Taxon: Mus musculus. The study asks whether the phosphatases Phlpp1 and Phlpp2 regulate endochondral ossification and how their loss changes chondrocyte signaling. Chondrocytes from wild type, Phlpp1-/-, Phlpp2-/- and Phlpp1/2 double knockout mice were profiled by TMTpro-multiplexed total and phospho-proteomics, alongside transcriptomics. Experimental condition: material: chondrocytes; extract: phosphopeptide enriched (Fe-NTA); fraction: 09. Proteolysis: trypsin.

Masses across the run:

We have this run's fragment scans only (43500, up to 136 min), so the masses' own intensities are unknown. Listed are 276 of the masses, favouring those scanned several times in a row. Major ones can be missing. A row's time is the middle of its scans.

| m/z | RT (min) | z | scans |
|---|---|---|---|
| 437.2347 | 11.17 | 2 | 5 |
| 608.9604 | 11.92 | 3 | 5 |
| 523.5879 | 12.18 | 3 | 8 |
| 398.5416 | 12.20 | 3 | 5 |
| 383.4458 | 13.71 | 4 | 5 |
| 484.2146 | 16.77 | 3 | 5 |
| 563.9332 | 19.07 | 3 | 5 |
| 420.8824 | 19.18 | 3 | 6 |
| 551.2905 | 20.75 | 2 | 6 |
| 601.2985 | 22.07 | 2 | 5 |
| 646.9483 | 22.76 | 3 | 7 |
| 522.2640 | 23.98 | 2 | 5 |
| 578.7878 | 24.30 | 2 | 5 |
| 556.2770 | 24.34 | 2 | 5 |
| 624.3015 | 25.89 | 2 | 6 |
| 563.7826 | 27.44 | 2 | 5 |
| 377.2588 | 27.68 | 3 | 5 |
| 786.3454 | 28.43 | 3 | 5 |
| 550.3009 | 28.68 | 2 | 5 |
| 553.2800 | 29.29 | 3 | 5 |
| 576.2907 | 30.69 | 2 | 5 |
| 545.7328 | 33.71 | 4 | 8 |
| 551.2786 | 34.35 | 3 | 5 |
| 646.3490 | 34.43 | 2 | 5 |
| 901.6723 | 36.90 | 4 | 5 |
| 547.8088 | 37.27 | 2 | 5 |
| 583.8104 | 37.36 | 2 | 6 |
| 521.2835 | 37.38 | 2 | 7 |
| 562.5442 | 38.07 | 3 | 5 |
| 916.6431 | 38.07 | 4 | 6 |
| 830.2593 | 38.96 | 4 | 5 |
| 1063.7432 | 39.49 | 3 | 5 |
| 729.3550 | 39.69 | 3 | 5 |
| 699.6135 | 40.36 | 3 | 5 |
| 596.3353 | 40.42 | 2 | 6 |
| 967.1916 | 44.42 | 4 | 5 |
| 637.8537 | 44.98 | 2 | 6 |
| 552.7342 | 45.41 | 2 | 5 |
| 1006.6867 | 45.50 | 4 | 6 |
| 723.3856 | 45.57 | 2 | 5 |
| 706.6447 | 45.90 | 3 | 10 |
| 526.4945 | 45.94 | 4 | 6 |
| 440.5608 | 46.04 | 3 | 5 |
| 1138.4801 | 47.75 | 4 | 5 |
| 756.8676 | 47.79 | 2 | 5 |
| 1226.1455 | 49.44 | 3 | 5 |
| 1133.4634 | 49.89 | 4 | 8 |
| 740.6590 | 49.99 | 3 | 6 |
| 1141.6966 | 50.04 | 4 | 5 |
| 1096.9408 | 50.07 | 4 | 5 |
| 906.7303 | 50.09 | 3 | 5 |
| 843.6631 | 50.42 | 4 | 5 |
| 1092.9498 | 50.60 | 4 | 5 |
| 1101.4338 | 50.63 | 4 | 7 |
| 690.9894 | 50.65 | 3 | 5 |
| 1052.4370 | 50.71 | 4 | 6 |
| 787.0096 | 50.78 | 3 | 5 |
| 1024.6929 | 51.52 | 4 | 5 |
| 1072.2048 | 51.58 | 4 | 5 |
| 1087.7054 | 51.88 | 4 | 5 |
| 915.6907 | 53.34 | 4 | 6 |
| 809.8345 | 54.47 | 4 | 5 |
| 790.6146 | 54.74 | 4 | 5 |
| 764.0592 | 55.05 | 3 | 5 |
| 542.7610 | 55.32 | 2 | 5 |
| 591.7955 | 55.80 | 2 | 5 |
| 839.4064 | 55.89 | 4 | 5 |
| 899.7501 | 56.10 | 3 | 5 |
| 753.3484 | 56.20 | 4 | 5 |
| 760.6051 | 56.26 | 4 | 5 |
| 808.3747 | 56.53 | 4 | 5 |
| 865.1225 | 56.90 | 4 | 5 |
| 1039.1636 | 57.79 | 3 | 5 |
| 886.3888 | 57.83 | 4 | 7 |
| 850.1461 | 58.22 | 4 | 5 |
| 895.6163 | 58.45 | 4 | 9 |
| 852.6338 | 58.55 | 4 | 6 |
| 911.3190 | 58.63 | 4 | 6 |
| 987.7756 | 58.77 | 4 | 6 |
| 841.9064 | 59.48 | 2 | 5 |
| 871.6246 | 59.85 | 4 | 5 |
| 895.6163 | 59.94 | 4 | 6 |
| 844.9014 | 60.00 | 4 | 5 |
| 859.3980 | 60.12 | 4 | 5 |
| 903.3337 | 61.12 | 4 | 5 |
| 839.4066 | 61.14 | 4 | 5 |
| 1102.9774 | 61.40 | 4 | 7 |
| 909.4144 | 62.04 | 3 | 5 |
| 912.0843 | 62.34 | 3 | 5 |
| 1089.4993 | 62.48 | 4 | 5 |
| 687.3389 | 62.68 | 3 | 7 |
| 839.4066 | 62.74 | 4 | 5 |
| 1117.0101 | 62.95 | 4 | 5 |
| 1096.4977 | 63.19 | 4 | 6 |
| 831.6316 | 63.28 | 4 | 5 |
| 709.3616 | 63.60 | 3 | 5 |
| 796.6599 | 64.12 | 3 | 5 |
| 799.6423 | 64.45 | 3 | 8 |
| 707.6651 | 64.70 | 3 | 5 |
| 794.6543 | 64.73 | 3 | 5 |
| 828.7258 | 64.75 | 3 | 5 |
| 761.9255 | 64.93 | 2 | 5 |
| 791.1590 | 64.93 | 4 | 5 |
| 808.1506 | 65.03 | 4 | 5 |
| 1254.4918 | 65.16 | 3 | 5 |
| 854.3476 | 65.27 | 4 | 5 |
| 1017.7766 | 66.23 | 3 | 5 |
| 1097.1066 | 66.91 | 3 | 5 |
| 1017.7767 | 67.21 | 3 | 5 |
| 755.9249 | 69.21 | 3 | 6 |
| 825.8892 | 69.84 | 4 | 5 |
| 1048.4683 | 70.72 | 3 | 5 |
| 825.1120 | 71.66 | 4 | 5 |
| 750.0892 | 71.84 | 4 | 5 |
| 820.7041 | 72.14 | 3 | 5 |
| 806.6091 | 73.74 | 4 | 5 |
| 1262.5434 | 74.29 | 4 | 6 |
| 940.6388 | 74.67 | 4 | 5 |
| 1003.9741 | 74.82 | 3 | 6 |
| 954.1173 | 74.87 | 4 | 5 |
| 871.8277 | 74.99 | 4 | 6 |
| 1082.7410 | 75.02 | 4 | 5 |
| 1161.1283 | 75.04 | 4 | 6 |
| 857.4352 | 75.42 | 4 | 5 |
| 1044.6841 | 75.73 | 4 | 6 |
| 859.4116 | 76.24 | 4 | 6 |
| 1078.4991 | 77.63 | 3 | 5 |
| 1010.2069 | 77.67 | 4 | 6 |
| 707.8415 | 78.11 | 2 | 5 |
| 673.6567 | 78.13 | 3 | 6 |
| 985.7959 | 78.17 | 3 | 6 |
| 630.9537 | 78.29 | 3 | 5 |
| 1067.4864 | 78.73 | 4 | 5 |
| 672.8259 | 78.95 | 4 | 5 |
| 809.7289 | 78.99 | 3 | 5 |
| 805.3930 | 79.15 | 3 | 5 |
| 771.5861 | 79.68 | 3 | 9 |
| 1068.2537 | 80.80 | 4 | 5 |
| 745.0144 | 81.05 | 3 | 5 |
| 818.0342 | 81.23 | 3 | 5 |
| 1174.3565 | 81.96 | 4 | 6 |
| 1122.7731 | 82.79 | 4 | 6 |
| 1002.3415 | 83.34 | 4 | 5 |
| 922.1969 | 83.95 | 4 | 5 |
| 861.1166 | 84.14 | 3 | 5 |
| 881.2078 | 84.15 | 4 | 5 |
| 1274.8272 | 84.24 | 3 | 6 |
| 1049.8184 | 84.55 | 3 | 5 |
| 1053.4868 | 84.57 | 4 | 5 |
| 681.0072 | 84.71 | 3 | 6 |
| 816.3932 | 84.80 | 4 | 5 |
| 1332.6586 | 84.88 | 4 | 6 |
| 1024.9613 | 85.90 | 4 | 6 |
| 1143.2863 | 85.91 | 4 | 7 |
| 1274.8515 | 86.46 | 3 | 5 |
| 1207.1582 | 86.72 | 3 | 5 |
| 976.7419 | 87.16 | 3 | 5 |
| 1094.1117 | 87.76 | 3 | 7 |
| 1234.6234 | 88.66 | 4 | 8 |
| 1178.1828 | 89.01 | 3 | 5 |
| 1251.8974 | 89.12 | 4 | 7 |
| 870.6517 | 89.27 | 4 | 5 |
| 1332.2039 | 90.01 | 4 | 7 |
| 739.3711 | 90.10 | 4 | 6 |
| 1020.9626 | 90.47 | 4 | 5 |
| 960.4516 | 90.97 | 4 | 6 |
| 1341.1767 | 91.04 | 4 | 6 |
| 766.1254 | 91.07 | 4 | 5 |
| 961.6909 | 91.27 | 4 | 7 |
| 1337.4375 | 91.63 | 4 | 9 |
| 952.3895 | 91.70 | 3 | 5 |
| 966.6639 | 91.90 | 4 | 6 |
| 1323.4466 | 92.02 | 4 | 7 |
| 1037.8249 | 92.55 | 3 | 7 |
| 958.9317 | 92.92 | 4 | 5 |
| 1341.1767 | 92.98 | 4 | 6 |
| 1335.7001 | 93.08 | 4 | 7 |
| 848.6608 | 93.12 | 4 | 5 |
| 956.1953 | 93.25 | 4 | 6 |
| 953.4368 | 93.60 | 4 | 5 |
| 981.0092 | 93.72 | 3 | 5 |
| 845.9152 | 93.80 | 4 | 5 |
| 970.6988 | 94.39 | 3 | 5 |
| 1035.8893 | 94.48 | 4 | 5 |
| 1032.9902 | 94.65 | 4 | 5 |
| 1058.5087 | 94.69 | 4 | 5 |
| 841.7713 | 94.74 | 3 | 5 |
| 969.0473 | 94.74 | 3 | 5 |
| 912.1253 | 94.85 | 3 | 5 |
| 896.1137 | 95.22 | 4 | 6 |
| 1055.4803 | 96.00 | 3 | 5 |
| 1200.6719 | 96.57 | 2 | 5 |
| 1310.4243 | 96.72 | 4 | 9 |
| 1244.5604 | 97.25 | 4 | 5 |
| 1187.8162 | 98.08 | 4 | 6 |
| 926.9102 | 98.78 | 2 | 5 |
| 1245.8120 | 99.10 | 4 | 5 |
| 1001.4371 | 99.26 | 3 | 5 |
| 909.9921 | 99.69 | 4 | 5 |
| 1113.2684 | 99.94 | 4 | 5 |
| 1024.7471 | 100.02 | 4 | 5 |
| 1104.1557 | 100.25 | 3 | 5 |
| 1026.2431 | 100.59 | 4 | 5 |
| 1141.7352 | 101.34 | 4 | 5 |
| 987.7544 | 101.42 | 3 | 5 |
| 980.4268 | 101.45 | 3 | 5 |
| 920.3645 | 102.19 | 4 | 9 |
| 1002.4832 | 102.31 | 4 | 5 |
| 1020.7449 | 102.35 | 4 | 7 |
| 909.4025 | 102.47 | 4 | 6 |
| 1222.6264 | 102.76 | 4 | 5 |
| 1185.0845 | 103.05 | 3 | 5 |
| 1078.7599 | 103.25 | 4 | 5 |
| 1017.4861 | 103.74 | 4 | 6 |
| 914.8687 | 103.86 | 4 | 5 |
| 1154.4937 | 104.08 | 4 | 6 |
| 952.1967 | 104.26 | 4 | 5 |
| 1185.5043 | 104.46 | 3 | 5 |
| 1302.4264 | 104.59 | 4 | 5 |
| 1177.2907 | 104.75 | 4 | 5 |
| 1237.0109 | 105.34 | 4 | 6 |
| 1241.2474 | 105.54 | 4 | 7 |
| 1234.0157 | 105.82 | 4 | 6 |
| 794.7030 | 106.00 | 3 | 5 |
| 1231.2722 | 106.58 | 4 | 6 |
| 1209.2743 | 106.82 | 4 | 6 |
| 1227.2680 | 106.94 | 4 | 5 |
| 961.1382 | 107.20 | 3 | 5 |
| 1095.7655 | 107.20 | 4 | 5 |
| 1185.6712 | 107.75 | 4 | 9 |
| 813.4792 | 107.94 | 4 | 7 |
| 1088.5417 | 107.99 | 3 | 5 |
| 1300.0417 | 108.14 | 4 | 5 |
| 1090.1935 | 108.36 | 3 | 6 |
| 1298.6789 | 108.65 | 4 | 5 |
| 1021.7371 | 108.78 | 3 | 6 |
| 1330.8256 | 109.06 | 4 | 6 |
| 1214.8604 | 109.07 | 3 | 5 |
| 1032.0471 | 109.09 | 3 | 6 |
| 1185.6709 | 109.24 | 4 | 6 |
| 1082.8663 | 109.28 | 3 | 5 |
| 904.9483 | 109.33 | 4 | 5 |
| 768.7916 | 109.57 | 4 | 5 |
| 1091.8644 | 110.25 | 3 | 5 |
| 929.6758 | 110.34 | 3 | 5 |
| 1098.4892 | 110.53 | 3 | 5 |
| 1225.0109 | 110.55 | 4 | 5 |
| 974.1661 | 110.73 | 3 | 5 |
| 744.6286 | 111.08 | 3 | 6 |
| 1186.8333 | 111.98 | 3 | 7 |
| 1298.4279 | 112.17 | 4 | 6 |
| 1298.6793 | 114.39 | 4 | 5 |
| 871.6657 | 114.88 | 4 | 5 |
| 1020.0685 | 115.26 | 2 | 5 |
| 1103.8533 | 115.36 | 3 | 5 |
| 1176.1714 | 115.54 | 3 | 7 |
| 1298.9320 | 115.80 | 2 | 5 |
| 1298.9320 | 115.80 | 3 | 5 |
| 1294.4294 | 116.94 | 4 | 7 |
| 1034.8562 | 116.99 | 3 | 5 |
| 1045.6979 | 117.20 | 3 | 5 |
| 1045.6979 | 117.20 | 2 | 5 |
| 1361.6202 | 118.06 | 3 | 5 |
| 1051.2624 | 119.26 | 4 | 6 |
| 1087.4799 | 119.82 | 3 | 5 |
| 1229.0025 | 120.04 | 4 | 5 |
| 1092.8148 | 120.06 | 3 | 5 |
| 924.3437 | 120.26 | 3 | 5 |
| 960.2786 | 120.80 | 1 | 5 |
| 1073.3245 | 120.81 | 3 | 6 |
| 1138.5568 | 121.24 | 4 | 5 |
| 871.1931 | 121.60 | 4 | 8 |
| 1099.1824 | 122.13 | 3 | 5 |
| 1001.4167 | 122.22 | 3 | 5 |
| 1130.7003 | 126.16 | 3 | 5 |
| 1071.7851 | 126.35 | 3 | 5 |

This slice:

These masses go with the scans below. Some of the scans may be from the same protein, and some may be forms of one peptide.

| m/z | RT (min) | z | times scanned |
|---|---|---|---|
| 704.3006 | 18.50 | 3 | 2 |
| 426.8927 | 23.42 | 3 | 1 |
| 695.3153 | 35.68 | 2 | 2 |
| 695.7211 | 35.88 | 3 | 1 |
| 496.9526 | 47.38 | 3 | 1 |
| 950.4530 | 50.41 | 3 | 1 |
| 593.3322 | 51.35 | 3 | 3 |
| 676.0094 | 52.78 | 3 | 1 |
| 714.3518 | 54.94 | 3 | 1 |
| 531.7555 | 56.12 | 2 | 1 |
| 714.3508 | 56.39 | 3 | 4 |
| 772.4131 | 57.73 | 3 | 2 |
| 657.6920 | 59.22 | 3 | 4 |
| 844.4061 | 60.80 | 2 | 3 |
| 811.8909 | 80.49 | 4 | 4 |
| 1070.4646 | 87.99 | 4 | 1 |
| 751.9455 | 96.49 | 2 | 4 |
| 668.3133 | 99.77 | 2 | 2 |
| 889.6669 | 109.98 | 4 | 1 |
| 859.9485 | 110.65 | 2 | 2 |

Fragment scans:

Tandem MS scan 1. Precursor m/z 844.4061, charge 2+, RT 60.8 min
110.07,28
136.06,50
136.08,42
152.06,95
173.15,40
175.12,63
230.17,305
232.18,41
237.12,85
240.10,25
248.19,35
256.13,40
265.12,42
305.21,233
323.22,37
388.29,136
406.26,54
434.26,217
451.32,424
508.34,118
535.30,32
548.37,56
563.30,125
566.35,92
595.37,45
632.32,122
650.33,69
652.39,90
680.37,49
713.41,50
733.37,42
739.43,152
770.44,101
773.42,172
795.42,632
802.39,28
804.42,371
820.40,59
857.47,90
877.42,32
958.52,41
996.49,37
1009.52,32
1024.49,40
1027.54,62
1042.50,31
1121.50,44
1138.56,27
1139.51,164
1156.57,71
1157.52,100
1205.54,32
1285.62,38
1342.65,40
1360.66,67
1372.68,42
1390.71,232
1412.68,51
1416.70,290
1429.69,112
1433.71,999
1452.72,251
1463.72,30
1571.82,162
Labelled peaks: 451.32 -> y1 +K[+304.2071], 566.35 -> y2 +D, 713.41 -> y3 +F, 770.44 -> y4 +G, 857.47 -> y5 +S, 958.52 -> y6 +T, 434.26 -> b1 +[+304.2071]-E, 563.30 -> b2 +E, 1027.54 -> y7-H3PO4, 1156.57 -> y8-H3PO4, 632.32 -> b3-H3PO4, 733.37 -> b4-H3PO4, 820.40 -> b5-H3PO4, 877.42 -> b6-H3PO4, 1024.49 -> b7-H3PO4, 1139.51 -> b8-H3PO4, 406.26 -> a1, 535.30 -> a2, 795.42 -> precursor-H3PO4(2+), 305.21 -> tag ion
Peptide: [+304.2071]-EES[+79.9663]TSGFDK[+304.2071]
Probability correct: 0.70
Alternative assignments: [+304.2071]-EEST[+79.9663]SGFDK[+304.2071] (0.30)

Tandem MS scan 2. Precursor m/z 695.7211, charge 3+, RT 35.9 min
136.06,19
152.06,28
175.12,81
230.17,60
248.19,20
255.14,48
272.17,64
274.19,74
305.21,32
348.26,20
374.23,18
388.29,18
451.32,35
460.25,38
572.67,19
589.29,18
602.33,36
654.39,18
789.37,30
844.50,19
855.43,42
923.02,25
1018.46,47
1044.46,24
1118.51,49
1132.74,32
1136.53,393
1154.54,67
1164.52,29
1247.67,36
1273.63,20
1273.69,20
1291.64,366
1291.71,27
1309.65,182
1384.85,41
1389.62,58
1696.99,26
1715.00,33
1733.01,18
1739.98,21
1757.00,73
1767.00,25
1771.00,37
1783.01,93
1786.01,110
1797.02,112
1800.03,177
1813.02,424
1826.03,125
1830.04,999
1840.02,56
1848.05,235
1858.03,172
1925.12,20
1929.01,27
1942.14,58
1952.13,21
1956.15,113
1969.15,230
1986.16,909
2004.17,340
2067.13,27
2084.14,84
Labelled peaks: 175.12 -> y1 +R, 272.17 -> y2 +P, 602.33 -> y6, 1132.74 -> b5, 255.14 -> y2-NH3, 855.43 -> y9-H3PO4, 305.21 -> tag ion
Peptide: [+304.2071]-K[+304.2071]APARPSS[+79.9663]ASATPR
Probability correct: 0.45
Alternative assignments: [+304.2071]-K[+304.2071]APARPS[+79.9663]SASATPR (0.40)

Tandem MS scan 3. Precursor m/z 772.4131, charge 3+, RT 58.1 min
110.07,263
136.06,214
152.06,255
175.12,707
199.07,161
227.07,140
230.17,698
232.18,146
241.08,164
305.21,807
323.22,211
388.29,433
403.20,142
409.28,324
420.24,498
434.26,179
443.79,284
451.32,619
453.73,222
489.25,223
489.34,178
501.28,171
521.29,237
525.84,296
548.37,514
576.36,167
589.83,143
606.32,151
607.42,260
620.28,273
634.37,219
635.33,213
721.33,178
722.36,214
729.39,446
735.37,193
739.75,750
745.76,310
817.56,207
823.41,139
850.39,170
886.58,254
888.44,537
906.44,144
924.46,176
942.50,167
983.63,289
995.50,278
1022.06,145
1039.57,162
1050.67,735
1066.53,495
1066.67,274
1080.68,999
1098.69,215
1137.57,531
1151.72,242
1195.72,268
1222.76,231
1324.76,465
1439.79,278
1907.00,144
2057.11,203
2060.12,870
Labelled peaks: 175.12 -> y1 +R, 607.42 -> y2 +K[+304.2071], 817.56 -> y4 +PL, 409.28 -> y4(2+), 589.83 -> y7(2+) +PPS[+79.9663], 420.24 -> b1 +[+304.2071]-D, 521.29 -> b2 +T, 635.33 -> b3 +N, 722.36 -> b4 +S, 823.41 -> b5 +T, 924.46 -> b6 +T, 995.50 -> b7 +A, 1066.53 -> b8 +A, 1137.57 -> b9 +A, 886.58 -> y5-H3PO4, 443.79 -> y5-H3PO4(2+), 983.63 -> y6-H3PO4, 1080.68 -> y7-H3PO4, 1151.72 -> y8-H3PO4, 576.36 -> y8-H3PO4(2+), 1222.76 -> y9-H3PO4, 906.44 -> b6-H2O, 739.75 -> precursor-H3PO4(3+), 305.21 -> tag ion
Peptide: [+304.2071]-DTNSTTAAAPPS[+79.9663]PLK[+304.2071]R
Probability correct: 0.99

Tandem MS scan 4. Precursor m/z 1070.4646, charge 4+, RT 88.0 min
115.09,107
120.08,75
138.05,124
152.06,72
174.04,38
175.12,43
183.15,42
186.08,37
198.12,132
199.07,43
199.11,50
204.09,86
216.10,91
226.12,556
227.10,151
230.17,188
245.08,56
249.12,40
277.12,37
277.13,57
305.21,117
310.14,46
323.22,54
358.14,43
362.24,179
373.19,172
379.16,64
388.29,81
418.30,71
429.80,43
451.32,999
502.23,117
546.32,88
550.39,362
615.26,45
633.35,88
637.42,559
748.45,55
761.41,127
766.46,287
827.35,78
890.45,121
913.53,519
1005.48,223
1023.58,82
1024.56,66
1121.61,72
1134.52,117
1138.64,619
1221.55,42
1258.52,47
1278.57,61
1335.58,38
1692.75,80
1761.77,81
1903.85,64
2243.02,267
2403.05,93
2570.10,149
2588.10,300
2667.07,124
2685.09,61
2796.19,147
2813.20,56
Labelled peaks: 451.32 -> y1 +K[+304.2071], 550.39 -> y2 +V, 637.42 -> y3 +S, 766.46 -> y4 +E, 913.53 -> y5 +F, 1138.64 -> y7 +PQ, 362.24 -> b1 +[+304.2071]-G, 546.32 -> b3 +PS, 633.35 -> b4 +S, 761.41 -> b5 +Q, 890.45 -> b6 +E, 1005.48 -> b7 +D, 1134.52 -> b8 +E, 1221.55 -> b9 +S, 1278.57 -> b10 +G, 1692.75 -> b14, 1258.52 -> b21(2+), 748.45 -> y4-H2O, 1023.58 -> y6-H2O, 1024.56 -> y6-NH3, 1121.61 -> y7-NH3, 2403.05 -> y18-NH3, 2685.09 -> y20-NH3, 1761.77 -> b15-H3PO4, 198.12 -> internal-PQ-CO, 199.11 -> internal-PE-CO, 216.10 -> internal-SQ, 226.12 -> internal-PQ, 227.10 -> internal-PE, 245.08 -> internal-ED, 249.12 -> internal-FE-CO, 277.12 -> internal-FE, 358.14 -> internal-PEM, 373.19 -> internal-PQF, 502.23 -> internal-PQFE, 120.08 -> imm F, 305.21 -> tag ion
Peptide: [+304.2071]-GPSSQEDESGGLEDS[+79.9663]PDRGAC[+57.0215]ST[+79.9663]PEMPQFESVK[+304.2071]
Probability correct: 0.65
Alternative assignments: [+304.2071]-GPSSQEDESGGLEDS[+79.9663]PDRGAC[+57.0215]S[+79.9663]TPEMPQFESVK[+304.2071] (0.30)

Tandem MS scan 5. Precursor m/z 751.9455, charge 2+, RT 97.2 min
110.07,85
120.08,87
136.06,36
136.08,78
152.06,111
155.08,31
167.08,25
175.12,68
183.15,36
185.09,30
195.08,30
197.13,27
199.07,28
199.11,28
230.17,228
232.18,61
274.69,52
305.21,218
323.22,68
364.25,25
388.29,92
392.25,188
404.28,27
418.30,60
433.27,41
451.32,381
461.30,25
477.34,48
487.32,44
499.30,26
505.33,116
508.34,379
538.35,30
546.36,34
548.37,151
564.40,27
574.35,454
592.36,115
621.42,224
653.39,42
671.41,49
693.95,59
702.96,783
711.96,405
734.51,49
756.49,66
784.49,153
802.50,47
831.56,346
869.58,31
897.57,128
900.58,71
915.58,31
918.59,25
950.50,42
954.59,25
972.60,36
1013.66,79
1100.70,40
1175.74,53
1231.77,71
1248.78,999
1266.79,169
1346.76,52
Labelled peaks: 451.32 -> y1 +K[+304.2071], 508.34 -> y2 +G, 621.42 -> y3 +I, 734.51 -> y4 +I, 831.56 -> y5 +P, 392.25 -> b1 +[+304.2071]-S, 505.33 -> b2 +L, 900.58 -> y6-H3PO4, 1013.66 -> y7-H3PO4, 487.32 -> b2-H2O, 574.35 -> b3-H3PO4, 671.41 -> b4-H3PO4, 784.49 -> b5-H3PO4, 897.57 -> b6-H3PO4, 954.59 -> b7-H3PO4, 364.25 -> a1, 477.34 -> a2, 702.96 -> precursor-H3PO4(2+), 305.21 -> tag ion
Peptide: [+304.2071]-SLS[+79.9663]PIIGK[+304.2071]
Probability correct: 0.99

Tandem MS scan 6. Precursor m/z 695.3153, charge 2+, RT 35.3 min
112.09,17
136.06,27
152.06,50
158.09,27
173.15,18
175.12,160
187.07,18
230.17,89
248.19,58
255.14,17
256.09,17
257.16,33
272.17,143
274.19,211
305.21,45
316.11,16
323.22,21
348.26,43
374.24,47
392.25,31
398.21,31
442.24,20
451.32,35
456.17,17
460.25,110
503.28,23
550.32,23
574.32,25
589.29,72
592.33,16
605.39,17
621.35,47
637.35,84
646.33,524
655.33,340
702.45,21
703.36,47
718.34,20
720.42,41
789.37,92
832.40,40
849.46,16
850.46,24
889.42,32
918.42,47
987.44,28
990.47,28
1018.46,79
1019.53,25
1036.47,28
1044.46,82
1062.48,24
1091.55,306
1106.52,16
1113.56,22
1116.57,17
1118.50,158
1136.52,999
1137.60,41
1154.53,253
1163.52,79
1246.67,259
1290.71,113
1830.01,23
Labelled peaks: 175.12 -> y1 +R, 274.19 -> y2 +V, 460.25 -> y4 +GE, 589.29 -> y5 +E, 718.34 -> y6 +E, 789.37 -> y7 +A, 918.42 -> y8 +E, 158.09 -> y1-NH3, 257.16 -> y2-NH3, 442.24 -> y4-H2O, 503.28 -> b2-H3PO4, 574.32 -> b3-H3PO4, 703.36 -> b4-H3PO4, 832.40 -> b5-H3PO4, 889.42 -> b6-H3PO4, 1018.46 -> b7-H3PO4, 646.33 -> precursor-H3PO4(2+), 316.11 -> internal-EEG, 112.09 -> imm R-NH3, 305.21 -> tag ion
Peptide: [+304.2071]-S[+79.9663]EAEEGEVR
Probability correct: 0.99

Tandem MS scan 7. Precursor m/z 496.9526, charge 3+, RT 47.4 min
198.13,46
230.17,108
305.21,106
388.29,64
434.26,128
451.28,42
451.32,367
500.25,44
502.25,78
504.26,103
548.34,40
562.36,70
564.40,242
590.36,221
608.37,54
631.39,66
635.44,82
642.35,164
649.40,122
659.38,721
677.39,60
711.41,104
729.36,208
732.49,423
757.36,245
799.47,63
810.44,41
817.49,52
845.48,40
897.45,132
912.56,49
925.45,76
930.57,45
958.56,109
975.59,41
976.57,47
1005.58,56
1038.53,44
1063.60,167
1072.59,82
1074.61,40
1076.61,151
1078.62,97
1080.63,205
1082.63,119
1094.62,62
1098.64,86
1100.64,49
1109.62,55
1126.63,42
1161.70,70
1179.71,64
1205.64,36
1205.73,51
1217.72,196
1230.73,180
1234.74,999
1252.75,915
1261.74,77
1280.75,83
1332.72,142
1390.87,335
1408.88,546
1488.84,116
Labelled peaks: 451.32 -> y1 +K[+304.2071], 564.40 -> y2 +L, 635.44 -> y3 +A, 732.49 -> y4 +P, 434.26 -> b1 +[+304.2071]-E, 590.36 -> b2 +R, 757.36 -> b3 +S[+79.9663], 925.45 -> b5 +PA, 1038.53 -> b6 +L, 659.38 -> b3-H3PO4, 562.36 -> a2, 729.36 -> a3, 897.45 -> a5, 1488.84 -> precursor, 305.21 -> tag ion
Peptide: [+304.2071]-ERS[+79.9663]PALK[+304.2071]
Probability correct: 0.99

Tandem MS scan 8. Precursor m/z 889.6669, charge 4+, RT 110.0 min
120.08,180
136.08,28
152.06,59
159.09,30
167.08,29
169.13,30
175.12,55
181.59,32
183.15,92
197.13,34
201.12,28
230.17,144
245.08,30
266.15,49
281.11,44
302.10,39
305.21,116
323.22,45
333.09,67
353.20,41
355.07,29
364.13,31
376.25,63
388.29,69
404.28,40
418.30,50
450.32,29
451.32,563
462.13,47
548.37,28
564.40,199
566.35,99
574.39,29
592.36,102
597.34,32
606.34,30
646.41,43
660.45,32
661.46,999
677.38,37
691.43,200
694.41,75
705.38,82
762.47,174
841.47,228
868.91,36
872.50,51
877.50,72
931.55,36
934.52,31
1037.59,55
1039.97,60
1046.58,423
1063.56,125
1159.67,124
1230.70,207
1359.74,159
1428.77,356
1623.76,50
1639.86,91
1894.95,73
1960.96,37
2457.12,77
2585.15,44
Labelled peaks: 451.32 -> y1 +K[+304.2071], 564.40 -> y2 +L, 661.46 -> y3 +P, 705.38 -> b3 +[+304.2071]-RED, 353.20 -> b3(2+), 931.55 -> b5 +LL, 1046.58 -> b6 +D, 1159.67 -> b7 +L, 1230.70 -> b8 +A, 1359.74 -> b9 +E, 1428.77 -> b10-H3PO4, 1639.86 -> b12-H3PO4, 245.08 -> internal-ED, 302.10 -> internal-GDE, 333.09 -> internal-C[+57.0215]GD, 462.13 -> internal-EC[+57.0215]GD, 305.21 -> tag ion
Peptide: [+304.2071]-REDLLDLAES[+79.9663]PNAS[+79.9663]DTEC[+57.0215]GDEIPLK[+304.2071]
Probability correct: 0.65
Alternative assignments: [+304.2071]-REDLLDLAES[+79.9663]PNASDT[+79.9663]EC[+57.0215]GDEIPLK[+304.2071] (0.25)

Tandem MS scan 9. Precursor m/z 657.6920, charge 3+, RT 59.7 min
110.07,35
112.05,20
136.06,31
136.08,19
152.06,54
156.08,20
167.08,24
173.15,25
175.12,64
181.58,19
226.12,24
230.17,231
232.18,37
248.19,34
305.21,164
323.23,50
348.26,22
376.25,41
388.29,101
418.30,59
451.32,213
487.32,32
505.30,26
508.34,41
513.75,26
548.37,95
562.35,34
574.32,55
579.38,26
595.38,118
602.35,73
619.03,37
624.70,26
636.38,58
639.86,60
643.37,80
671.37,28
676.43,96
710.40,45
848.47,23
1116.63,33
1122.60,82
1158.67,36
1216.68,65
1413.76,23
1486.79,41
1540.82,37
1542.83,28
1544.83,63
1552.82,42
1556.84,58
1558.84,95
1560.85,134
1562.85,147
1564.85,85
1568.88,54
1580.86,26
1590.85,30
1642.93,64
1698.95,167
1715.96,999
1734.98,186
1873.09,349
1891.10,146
Labelled peaks: 451.32 -> y1 +K[+304.2071], 508.34 -> y2 +G, 595.38 -> y3 +S, 710.40 -> y4 +D, 636.38 -> y6(2+) +EK[+304.2071], 418.30 -> b1 +[+304.2071]-L, 487.32 -> b2-H3PO4, 602.35 -> b3-H3PO4, 639.86 -> b6-H3PO4(2+), 305.21 -> tag ion
Peptide: [+304.2071]-LS[+79.9663]DEK[+304.2071]DSGK[+304.2071]
Probability correct: 0.90

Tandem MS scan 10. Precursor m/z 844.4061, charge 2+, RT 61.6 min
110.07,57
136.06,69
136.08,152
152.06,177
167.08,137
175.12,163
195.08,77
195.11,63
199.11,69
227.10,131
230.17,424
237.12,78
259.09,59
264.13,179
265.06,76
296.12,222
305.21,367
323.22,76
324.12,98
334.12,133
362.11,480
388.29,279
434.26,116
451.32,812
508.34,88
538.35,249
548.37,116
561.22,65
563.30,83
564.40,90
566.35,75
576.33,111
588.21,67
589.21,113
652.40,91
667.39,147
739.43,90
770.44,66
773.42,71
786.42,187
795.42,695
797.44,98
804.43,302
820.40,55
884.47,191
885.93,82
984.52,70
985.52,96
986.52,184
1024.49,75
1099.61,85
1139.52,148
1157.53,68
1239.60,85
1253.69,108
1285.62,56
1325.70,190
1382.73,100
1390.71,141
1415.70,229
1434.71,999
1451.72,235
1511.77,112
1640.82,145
Labelled peaks: 451.32 -> y1 +K[+304.2071], 566.35 -> y2 +D, 770.44 -> y4 +GF, 434.26 -> b1 +[+304.2071]-E, 563.30 -> b2 +E, 820.40 -> b5-H3PO4, 1024.49 -> b7-H3PO4, 1139.52 -> b8-H3PO4, 795.42 -> precursor-H3PO4(2+), 305.21 -> tag ion
Peptide: [+304.2071]-EES[+79.9663]TSGFDK[+304.2071]
Probability correct: 0.65
Alternative assignments: [+304.2071]-EESTS[+79.9663]GFDK[+304.2071] (0.20); [+304.2071]-EEST[+79.9663]SGFDK[+304.2071] (0.15)

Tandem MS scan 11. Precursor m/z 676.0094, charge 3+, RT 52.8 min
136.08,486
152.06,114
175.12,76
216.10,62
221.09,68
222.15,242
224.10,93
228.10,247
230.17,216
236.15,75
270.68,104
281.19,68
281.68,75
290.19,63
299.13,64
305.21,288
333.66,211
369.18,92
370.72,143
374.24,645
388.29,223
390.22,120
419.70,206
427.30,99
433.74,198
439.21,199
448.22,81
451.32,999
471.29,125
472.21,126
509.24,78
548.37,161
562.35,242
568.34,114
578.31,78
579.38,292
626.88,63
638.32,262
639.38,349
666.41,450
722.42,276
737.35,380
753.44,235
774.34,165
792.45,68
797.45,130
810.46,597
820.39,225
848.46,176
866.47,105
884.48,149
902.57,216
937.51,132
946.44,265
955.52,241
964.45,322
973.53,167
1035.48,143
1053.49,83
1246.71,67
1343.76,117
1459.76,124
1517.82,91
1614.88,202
Labelled peaks: 451.32 -> y1 +K[+304.2071], 579.38 -> y2 +Q, 290.19 -> y2(2+), 666.41 -> y3 +S, 753.44 -> y4 +S, 810.46 -> y5 +G, 973.53 -> y6 +Y, 472.21 -> b1 +[+304.2071]-S[+79.9663], 737.35 -> b4 +PPA, 1053.49 -> b8, 562.35 -> y2-NH3, 281.68 -> y2-NH3(2+), 792.45 -> y5-H2O, 471.29 -> b2-H3PO4, 568.34 -> b3-H3PO4, 639.38 -> b4-H3PO4, 820.39 -> b5-H2O, 797.45 -> b6-H3PO4, 884.48 -> b7-H3PO4, 964.45 -> b7-H2O, 955.52 -> b8-H3PO4, 1035.48 -> b8-H2O, 638.32 -> a3, 216.10 -> internal-SQ, 221.09 -> internal-YG, 136.08 -> imm Y, 305.21 -> tag ion
Peptide: [+304.2071]-S[+79.9663]PPATGSAYGSSQK[+304.2071]
Probability correct: 0.99

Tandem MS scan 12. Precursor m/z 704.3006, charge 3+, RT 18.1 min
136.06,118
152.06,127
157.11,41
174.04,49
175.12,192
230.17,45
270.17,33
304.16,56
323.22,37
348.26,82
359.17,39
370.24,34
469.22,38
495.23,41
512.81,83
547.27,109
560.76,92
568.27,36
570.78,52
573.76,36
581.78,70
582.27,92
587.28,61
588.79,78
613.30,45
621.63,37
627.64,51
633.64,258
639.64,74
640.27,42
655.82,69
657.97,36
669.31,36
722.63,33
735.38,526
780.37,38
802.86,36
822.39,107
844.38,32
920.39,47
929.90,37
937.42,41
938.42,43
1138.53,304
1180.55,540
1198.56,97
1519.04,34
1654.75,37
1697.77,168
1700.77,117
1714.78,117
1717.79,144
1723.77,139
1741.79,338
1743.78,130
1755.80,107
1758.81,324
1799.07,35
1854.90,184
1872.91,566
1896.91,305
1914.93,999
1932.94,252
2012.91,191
Labelled peaks: 175.12 -> y1 +R, 304.16 -> y2 +E, 735.38 -> b4, 547.27 -> b7(2+) +SRD, 157.11 -> y1-H2O, 581.78 -> b8-H3PO4(2+)
Peptide: [+304.2071]-ESVDSRDS[+79.9663]SHS[+79.9663]RER
Probability correct: 0.45
Alternative assignments: [+304.2071]-ESVDSRDS[+79.9663]S[+79.9663]HSRER (0.25); [+304.2071]-ESVDSRDSS[+79.9663]HS[+79.9663]RER (0.15)

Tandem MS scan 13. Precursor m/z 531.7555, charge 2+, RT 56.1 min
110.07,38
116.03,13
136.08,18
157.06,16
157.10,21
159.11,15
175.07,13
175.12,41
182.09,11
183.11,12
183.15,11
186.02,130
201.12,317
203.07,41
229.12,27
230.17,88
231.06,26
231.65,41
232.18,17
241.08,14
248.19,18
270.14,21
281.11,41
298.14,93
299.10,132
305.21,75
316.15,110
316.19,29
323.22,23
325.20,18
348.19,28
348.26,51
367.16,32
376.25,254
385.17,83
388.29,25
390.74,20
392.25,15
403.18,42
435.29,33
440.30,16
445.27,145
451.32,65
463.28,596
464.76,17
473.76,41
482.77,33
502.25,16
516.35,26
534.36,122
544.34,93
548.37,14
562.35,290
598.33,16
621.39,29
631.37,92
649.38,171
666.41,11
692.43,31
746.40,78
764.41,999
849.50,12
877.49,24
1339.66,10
Labelled peaks: 186.02 -> y1 +S[+79.9663], 299.10 -> y2 +L, 376.25 -> b1 +[+304.2071]-A, 463.28 -> b2 +S, 562.35 -> b3 +V, 649.38 -> b4 +S, 764.41 -> b5 +D, 877.49 -> b6 +L, 201.12 -> y2-H3PO4, 316.15 -> y3-H3PO4, 403.18 -> y4-H3PO4, 502.25 -> y5-H3PO4, 445.27 -> b2-H2O, 544.34 -> b3-H2O, 631.37 -> b4-H2O, 746.40 -> b5-H2O, 348.26 -> a1, 435.29 -> a2, 534.36 -> a3, 621.39 -> a4, 849.50 -> a6, 482.77 -> precursor-H3PO4(2+), 175.07 -> internal-SD-CO, 203.07 -> internal-SD, 229.12 -> internal-DL, 305.21 -> tag ion
Peptide: [+304.2071]-ASVSDLS[+79.9663]
Probability correct: 0.99

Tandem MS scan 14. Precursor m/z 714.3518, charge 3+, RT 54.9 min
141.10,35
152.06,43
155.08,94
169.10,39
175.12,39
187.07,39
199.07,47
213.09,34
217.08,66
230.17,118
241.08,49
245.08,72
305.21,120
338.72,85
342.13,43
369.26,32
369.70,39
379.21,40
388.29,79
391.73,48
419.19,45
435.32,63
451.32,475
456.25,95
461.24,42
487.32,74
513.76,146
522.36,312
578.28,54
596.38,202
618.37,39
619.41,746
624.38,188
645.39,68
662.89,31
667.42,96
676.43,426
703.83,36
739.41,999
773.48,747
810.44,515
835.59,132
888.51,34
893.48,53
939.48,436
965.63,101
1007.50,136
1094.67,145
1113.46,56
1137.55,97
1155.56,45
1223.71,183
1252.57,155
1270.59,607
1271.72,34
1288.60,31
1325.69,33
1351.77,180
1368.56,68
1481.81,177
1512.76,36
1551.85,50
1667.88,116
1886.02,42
Labelled peaks: 451.32 -> y1 +K[+304.2071], 522.36 -> y2 +A, 619.41 -> y3 +P, 676.43 -> y4 +G, 338.72 -> y4(2+), 773.48 -> y5 +P, 888.51 -> y6 +D, 419.19 -> b4(2+), 1368.56 -> b9, 487.32 -> b2-H3PO4, 624.38 -> b3-H3PO4, 739.41 -> b4-H3PO4, 810.44 -> b5-H3PO4, 939.48 -> b6-H3PO4, 513.76 -> b7-H3PO4(2+), 1155.56 -> b8-H3PO4, 578.28 -> b8-H3PO4(2+), 1270.59 -> b9-H3PO4, 141.10 -> internal-PA-CO, 155.08 -> internal-PG, 169.10 -> internal-PA, 187.07 -> internal-DA, 199.07 -> internal-ES-H2O, 213.09 -> internal-DP, 217.08 -> internal-ES, 245.08 -> internal-ED, 342.13 -> internal-EDP, 305.21 -> tag ion
Peptide: [+304.2071]-LS[+79.9663]HDAESEDPGPAK[+304.2071]
Probability correct: 0.99

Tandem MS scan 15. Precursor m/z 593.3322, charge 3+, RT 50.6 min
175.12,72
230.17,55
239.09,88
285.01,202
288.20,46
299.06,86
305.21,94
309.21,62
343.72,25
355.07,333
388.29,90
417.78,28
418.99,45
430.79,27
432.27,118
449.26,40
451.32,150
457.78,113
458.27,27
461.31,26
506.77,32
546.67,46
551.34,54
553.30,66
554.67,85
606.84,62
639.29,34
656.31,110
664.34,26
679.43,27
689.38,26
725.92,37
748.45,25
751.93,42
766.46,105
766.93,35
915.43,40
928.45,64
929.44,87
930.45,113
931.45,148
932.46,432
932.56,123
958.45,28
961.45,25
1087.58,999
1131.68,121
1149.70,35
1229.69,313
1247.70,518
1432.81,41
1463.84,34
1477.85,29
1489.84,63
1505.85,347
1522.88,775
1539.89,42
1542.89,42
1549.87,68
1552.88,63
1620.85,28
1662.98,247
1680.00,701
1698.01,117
Labelled peaks: 451.32 -> y1 +K[+304.2071], 679.43 -> y3 +LD, 766.46 -> y4 +S, 461.31 -> b1 +[+304.2071]-R, 309.21 -> b2(2+) +R, 506.77 -> b5(2+) +S[+79.9663]LD, 664.34 -> b8(2+) +SLD, 748.45 -> y4-H2O, 343.72 -> b3-H3PO4(2+), 457.78 -> b5-H3PO4(2+), 1229.69 -> b8-H3PO4, 305.21 -> tag ion
Peptide: [+304.2071]-RRS[+79.9663]LDSLDK[+304.2071]
Probability correct: 0.55
Alternative assignments: [+304.2071]-RRS[+79.9663]LDSIDK[+304.2071] (0.35)

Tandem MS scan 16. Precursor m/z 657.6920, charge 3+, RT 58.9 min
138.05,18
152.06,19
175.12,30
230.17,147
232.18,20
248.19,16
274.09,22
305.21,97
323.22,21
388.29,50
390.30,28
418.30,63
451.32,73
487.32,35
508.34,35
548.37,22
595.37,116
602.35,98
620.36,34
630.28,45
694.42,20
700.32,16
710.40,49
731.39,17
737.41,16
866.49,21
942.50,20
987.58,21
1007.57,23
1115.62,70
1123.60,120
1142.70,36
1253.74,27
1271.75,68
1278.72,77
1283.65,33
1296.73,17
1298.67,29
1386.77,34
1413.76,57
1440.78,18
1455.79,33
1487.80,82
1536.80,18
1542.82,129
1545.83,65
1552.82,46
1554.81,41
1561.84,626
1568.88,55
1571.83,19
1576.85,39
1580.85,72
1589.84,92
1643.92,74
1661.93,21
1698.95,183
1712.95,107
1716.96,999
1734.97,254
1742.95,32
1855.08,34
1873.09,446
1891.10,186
The same precursor as scan 9. Recurring here: scan 9's b1, y1, y2, y3 and y4.
Labelled peaks: 451.32 -> y1 +K[+304.2071], 508.34 -> y2 +G, 595.37 -> y3 +S, 710.40 -> y4 +D, 1142.70 -> y5 +K[+304.2071], 1271.75 -> y6 +E, 1386.77 -> y7 +D, 418.30 -> b1 +[+304.2071]-L, 700.32 -> b3 +S[+79.9663]D, 1253.74 -> y6-H2O, 1455.79 -> y8-H3PO4, 487.32 -> b2-H3PO4, 602.35 -> b3-H3PO4, 731.39 -> b4-H3PO4, 1278.72 -> b6-H3PO4, 390.30 -> a1, 305.21 -> tag ion
Peptide: [+304.2071]-LS[+79.9663]DEK[+304.2071]DSGK[+304.2071]
Probability correct: 0.90

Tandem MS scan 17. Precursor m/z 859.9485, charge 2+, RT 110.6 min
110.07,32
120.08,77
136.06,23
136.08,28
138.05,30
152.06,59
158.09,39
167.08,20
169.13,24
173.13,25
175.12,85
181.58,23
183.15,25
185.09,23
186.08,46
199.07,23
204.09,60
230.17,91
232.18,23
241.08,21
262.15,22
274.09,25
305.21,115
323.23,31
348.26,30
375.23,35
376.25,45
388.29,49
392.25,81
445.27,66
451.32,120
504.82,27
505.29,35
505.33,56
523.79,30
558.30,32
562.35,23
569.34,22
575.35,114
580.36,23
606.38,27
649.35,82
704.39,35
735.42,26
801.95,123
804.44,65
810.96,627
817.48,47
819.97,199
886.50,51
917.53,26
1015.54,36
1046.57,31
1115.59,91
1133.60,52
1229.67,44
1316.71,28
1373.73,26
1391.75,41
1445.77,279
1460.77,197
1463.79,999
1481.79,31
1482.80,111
Labelled peaks: 175.12 -> y1 +R, 262.15 -> y2 +S, 375.23 -> y3 +L, 575.35 -> y5 +SI, 704.39 -> y6 +E, 817.48 -> y7 +L, 392.25 -> b1 +[+304.2071]-S, 505.33 -> b2 +L, 606.38 -> b3 +T, 735.42 -> b4 +E, 158.09 -> y1-NH3, 886.50 -> y8-H3PO4, 1015.54 -> y9-H3PO4, 1229.67 -> y11-H3PO4, 804.44 -> b5-H3PO4, 917.53 -> b6-H3PO4, 1046.57 -> b7-H3PO4, 1133.60 -> b8-H3PO4, 810.96 -> precursor-H3PO4(2+), 305.21 -> tag ion
Peptide: [+304.2071]-SLTES[+79.9663]LESILSR
Probability correct: 0.99

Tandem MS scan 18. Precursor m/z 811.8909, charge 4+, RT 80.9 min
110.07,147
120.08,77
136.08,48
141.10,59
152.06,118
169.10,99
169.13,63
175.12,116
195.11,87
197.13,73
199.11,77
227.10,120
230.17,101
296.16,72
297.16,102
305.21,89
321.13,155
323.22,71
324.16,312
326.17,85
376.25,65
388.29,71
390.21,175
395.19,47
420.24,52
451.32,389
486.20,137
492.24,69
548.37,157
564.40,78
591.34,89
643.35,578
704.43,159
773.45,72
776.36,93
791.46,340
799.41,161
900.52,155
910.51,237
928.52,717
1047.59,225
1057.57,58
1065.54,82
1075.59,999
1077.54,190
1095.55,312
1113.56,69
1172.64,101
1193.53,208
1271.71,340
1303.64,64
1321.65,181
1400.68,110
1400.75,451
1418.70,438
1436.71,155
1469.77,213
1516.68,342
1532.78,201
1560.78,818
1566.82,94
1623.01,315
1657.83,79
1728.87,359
Labelled peaks: 175.12 -> y1 +R, 390.21 -> y3 +SQ, 643.35 -> y6 +PGV, 1193.53 -> y11, 1516.68 -> y14 +PPE, 376.25 -> b1 +[+304.2071]-A, 591.34 -> b3 +NT, 704.43 -> b4 +L, 791.46 -> b5 +S, 928.52 -> b6 +H, 1075.59 -> b7 +F, 1172.64 -> b8 +P, 1271.71 -> b9 +V, 1400.75 -> b10 +E, 1560.78 -> b11 +C[+57.0215], 1657.83 -> b12 +P, 1728.87 -> b13 +A, 799.41 -> y8-H3PO4, 1095.55 -> y11-H3PO4, 1321.65 -> y13-H3PO4, 1418.70 -> y14-H3PO4, 773.45 -> b5-H2O, 910.51 -> b6-H2O, 1057.57 -> b7-H2O, 900.52 -> a6, 1047.59 -> a7, 1532.78 -> a11, 141.10 -> internal-PA-CO, 169.10 -> internal-PA, 169.13 -> internal-PV-CO, 195.11 -> internal-PP, 197.13 -> internal-PV, 199.11 -> internal-PE-CO, 227.10 -> internal-PE, 297.16 -> internal-PAQ, 324.16 -> internal-PPE, 326.17 -> internal-PVE, 395.19 -> internal-APPE, 486.20 -> internal-PVEC[+57.0215], 492.24 -> internal-PAPPE, 110.07 -> imm H, 120.08 -> imm F, 305.21 -> tag ion
Peptide: [+304.2071]-ANTLSHFPVEC[+57.0215]PAPPEPAQSS[+79.9663]PGVSQR
Probability correct: 0.80
Alternative assignments: [+304.2071]-ANTLSHFPVEC[+57.0215]PAPPEPAQS[+79.9663]SPGVSQR (0.20)

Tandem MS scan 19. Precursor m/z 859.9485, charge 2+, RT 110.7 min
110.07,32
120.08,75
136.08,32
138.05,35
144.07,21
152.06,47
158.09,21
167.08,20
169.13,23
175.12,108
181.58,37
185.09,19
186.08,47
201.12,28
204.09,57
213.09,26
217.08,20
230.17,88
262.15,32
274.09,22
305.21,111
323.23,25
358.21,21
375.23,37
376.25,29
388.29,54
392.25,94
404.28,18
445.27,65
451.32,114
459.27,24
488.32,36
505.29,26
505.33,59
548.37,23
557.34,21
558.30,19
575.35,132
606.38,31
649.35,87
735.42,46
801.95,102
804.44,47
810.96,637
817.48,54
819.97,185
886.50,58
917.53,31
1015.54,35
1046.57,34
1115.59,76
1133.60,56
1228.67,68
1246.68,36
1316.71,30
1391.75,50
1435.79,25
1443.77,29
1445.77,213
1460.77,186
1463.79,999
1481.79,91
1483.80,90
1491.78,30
Same precursor as scan 17 and at about the same time. Shared peaks include that scan's b2, b3, b4, y1, y2, y3, y5 and y7.
Labelled peaks: 175.12 -> y1 +R, 262.15 -> y2 +S, 375.23 -> y3 +L, 488.32 -> y4 +I, 575.35 -> y5 +S, 817.48 -> y7 +LE, 392.25 -> b1 +[+304.2071]-S, 505.33 -> b2 +L, 606.38 -> b3 +T, 735.42 -> b4 +E, 158.09 -> y1-NH3, 358.21 -> y3-NH3, 557.34 -> y5-H2O, 886.50 -> y8-H3PO4, 1015.54 -> y9-H3PO4, 804.44 -> b5-H3PO4, 917.53 -> b6-H3PO4, 1046.57 -> b7-H3PO4, 1133.60 -> b8-H3PO4, 1246.68 -> b9-H3PO4, 810.96 -> precursor-H3PO4(2+), 305.21 -> tag ion
Peptide: [+304.2071]-SLTES[+79.9663]LESILSR
Probability correct: 0.99

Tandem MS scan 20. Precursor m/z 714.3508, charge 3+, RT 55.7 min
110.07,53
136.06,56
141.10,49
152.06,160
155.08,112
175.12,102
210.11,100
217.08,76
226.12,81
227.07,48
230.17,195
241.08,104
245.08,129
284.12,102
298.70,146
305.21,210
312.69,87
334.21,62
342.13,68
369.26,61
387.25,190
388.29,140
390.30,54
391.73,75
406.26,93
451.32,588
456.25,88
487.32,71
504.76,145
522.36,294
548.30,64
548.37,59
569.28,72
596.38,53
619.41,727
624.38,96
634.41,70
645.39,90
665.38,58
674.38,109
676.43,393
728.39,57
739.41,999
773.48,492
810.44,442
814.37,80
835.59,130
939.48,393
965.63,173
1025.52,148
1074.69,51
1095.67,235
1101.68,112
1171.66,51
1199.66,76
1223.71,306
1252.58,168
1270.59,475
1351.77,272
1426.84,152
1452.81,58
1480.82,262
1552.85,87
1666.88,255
The same precursor as scan 14. Shared peaks include scan 14's y1, y2, y3, y4 and y5.
Labelled peaks: 451.32 -> y1 +K[+304.2071], 522.36 -> y2 +A, 619.41 -> y3 +P, 676.43 -> y4 +G, 773.48 -> y5 +P, 387.25 -> y5(2+), 487.32 -> b2-H3PO4, 624.38 -> b3-H3PO4, 312.69 -> b3-H3PO4(2+), 739.41 -> b4-H3PO4, 810.44 -> b5-H3PO4, 939.48 -> b6-H3PO4, 1270.59 -> b9-H3PO4, 390.30 -> a1, 155.08 -> internal-PG, 217.08 -> internal-ES, 226.12 -> internal-GPA, 227.07 -> internal-ED-H2O, 245.08 -> internal-ED, 342.13 -> internal-EDP, 110.07 -> imm H, 305.21 -> tag ion
Peptide: [+304.2071]-LS[+79.9663]HDAESEDPGPAK[+304.2071]
Probability correct: 0.99

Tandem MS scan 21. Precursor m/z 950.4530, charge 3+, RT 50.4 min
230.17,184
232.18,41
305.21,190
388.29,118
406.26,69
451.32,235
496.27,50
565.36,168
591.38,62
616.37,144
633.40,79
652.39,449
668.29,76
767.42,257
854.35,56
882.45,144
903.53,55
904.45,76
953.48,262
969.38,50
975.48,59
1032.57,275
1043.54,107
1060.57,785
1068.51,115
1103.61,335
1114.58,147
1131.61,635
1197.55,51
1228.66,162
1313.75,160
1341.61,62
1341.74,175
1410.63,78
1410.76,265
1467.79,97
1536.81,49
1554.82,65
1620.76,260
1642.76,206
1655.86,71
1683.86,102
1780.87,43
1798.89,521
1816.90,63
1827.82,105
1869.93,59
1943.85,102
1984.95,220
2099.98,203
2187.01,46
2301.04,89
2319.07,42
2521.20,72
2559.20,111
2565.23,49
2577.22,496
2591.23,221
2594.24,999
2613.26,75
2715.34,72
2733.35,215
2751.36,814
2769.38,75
Labelled peaks: 451.32 -> y1 +K[+304.2071], 565.36 -> y2 +N, 652.39 -> y3 +S, 767.42 -> y4 +D, 882.45 -> y5 +D, 953.48 -> y6 +A, 1068.51 -> y7 +D, 1197.55 -> y8 +E, 1341.61 -> y10 +GS, 406.26 -> b1 +[+304.2071]-T, 633.40 -> b3 +AR, 1060.57 -> b7, 1131.61 -> b8 +A, 1228.66 -> b9 +P, 1341.74 -> b10 +L, 1410.63 -> y11-H3PO4, 1620.76 -> y13-H3PO4, 616.37 -> b3-NH3, 1043.54 -> b7-NH3, 1114.58 -> b8-NH3, 1410.76 -> b11-H3PO4, 1467.79 -> b12-H3PO4, 1554.82 -> b13-H3PO4, 1683.86 -> b14-H3PO4, 1798.89 -> b15-H3PO4, 1869.93 -> b16-H3PO4, 1984.95 -> b17-H3PO4, 2099.98 -> b18-H3PO4, 2187.01 -> b19-H3PO4, 2301.04 -> b20-H3PO4, 1032.57 -> a7, 1103.61 -> a8, 1313.75 -> a10, 305.21 -> tag ion
Peptide: [+304.2071]-TARPNSEAPLS[+79.9663]GSEDADDSNK[+304.2071]
Probability correct: 0.95
Alternative assignments: [+304.2071]-TARPNSEAPLSGS[+79.9663]EDADDSNK[+304.2071] (0.05)

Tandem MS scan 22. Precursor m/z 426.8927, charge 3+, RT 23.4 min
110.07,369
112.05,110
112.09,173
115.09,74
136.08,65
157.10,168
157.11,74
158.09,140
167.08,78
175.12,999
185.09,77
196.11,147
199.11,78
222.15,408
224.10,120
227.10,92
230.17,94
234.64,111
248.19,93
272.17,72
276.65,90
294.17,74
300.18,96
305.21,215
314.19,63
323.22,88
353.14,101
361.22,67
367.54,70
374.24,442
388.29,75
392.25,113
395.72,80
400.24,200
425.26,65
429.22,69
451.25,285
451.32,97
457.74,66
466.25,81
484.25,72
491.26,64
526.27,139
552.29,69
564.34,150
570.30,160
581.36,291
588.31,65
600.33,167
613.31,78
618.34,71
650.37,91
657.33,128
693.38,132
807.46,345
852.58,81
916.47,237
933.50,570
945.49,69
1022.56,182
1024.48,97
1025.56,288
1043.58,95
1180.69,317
Labelled peaks: 175.12 -> y1 +R, 234.64 -> y3(2+) +HR, 581.36 -> y4 +I, 807.46 -> y6 +PE, 157.11 -> y1-H2O, 158.09 -> y1-NH3, 314.19 -> y2-NH3, 451.25 -> y3-NH3, 564.34 -> y4-NH3, 693.38 -> y5-NH3, 395.72 -> y6-NH3(2+), 600.33 -> b3-H3PO4, 110.07 -> imm H, 112.09 -> imm R-NH3, 305.21 -> tag ion
Peptide: [+304.2071]-S[+79.9663]PEIHRR
Probability correct: 0.85

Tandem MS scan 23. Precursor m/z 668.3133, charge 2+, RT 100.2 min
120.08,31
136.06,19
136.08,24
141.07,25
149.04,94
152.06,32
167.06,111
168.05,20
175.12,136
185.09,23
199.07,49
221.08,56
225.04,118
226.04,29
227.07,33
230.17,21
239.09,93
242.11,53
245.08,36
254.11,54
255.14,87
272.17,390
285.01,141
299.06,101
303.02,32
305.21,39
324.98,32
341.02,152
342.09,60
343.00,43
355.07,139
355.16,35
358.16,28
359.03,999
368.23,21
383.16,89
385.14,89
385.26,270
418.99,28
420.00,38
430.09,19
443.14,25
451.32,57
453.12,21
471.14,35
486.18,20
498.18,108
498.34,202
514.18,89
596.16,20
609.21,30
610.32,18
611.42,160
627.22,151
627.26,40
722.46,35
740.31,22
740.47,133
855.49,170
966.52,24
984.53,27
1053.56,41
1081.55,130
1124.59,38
Labelled peaks: 175.12 -> y1 +R, 272.17 -> y2 +P, 385.26 -> y3 +L, 498.34 -> y4 +L, 611.42 -> y5 +L, 740.47 -> y6 +E, 855.49 -> y7 +D, 984.53 -> y8 +E, 185.09 -> b2 +[+42.0106]-AA, 596.16 -> b5 +S[+79.9663]ED, 255.14 -> y2-NH3, 368.23 -> y3-NH3, 722.46 -> y6-H2O, 966.52 -> y8-H2O, 1053.56 -> y9-H3PO4, 1124.59 -> y10-H3PO4, 254.11 -> b3-H3PO4, 383.16 -> b4-H3PO4, 498.18 -> b5-H3PO4, 627.22 -> b6-H3PO4, 740.31 -> b7-H3PO4, 227.07 -> internal-ED-H2O, 245.08 -> internal-ED, 358.16 -> internal-DEL
Peptide: [+42.0106]-AAS[+79.9663]EDELLLPR
Probability correct: 0.99

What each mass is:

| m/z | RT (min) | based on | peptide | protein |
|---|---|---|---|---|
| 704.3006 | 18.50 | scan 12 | [+304.2071]-ESVDSRDS[+79.9663]SHS[+79.9663]RER (only a guess) | Thrap3, if the peptide is right |
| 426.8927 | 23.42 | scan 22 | [+304.2071]-S[+79.9663]PEIHRR | Thrap3 (or a close relative) |
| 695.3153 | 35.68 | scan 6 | [+304.2071]-S[+79.9663]EAEEGEVR | Epb41l1 |
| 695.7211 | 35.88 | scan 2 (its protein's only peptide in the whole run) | [+304.2071]-K[+304.2071]APARPSS[+79.9663]ASATPR (site uncertain) | Map1s (rests on one peptide) |
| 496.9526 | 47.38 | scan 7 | [+304.2071]-ERS[+79.9663]PALK[+304.2071] | Thrap3 |
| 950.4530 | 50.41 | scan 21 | [+304.2071]-TARPNSEAPLS[+79.9663]GSEDADDSNK[+304.2071] (site uncertain) | Eif5b |
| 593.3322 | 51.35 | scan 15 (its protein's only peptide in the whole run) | [+304.2071]-RRS[+79.9663]LDSLDK[+304.2071] (I or L uncertain) | Fry (rests on one peptide) |
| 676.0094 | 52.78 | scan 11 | [+304.2071]-S[+79.9663]PPATGSAYGSSQK[+304.2071] | Thrap3 |
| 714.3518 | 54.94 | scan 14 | [+304.2071]-LS[+79.9663]HDAESEDPGPAK[+304.2071] | Rreb1 |
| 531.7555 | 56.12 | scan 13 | [+304.2071]-ASVSDLS[+79.9663] | Thrap3 |
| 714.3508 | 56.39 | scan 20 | [+304.2071]-LS[+79.9663]HDAESEDPGPAK[+304.2071] | Rreb1 |
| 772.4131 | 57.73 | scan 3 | [+304.2071]-DTNSTTAAAPPS[+79.9663]PLK[+304.2071]R | Rreb1 |
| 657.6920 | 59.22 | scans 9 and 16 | [+304.2071]-LS[+79.9663]DEK[+304.2071]DSGK[+304.2071] | Eif5b |
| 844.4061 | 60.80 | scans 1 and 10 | [+304.2071]-EES[+79.9663]TSGFDK[+304.2071] (site uncertain) | Thrap3 |
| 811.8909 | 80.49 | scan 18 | [+304.2071]-ANTLSHFPVEC[+57.0215]PAPPEPAQSS[+79.9663]PGVSQR (site uncertain) | Tbc1d1 |
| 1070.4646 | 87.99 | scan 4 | [+304.2071]-GPSSQEDESGGLEDS[+79.9663]PDRGAC[+57.0215]ST[+79.9663]PEMPQFESVK[+304.2071] (site uncertain) | Epb41l1 |
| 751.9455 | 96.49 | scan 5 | [+304.2071]-SLS[+79.9663]PIIGK[+304.2071] | Epb41l1 |
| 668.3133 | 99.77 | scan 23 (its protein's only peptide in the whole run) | [+42.0106]-AAS[+79.9663]EDELLLPR | Igbp1 (rests on one peptide) |
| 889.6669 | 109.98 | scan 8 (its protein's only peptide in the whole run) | [+304.2071]-REDLLDLAES[+79.9663]PNAS[+79.9663]DTEC[+57.0215]GDEIPLK[+304.2071] (site uncertain) | Gramd4 (rests on one peptide) |
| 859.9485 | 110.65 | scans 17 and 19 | [+304.2071]-SLTES[+79.9663]LESILSR | Tbc1d1 |

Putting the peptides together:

- Scans 1, 7, 10, 11, 13 and 22: 5 peptides of Thyroid hormone receptor-associated protein 3 (Thrap3, Q569Z6). These scans cover residues 237-243, 246-252, 320-333, 669-675 and 800-808 of its 951 residues. 1 of the peptides could also come from a close relative. Scan 12 may belong here too.
- Scans 3, 14 and 20: 2 peptides of Ras-responsive element-binding protein 1 (Rreb1, Q3UH06). These scans cover residues 150-165 and 174-187 of its 1700 residues.
- Scans 4, 5 and 6: 3 peptides of Band 4.1-like protein 1 (Epb41l1, Q9Z2H5). These scans cover residues 466-474, 663-695 and 780-787 of its 879 residues.
- Scans 9, 16 and 21: 2 peptides of Eukaryotic translation initiation factor 5B (Eif5b, Q05D44). These scans cover residues 127-147 and 565-573 of its 1216 residues.
- Scans 17, 18 and 19: 2 peptides of TBC1 domain family member 1 (Tbc1d1, Q60949). These scans cover residues 497-508 and 588-614 of its 1255 residues.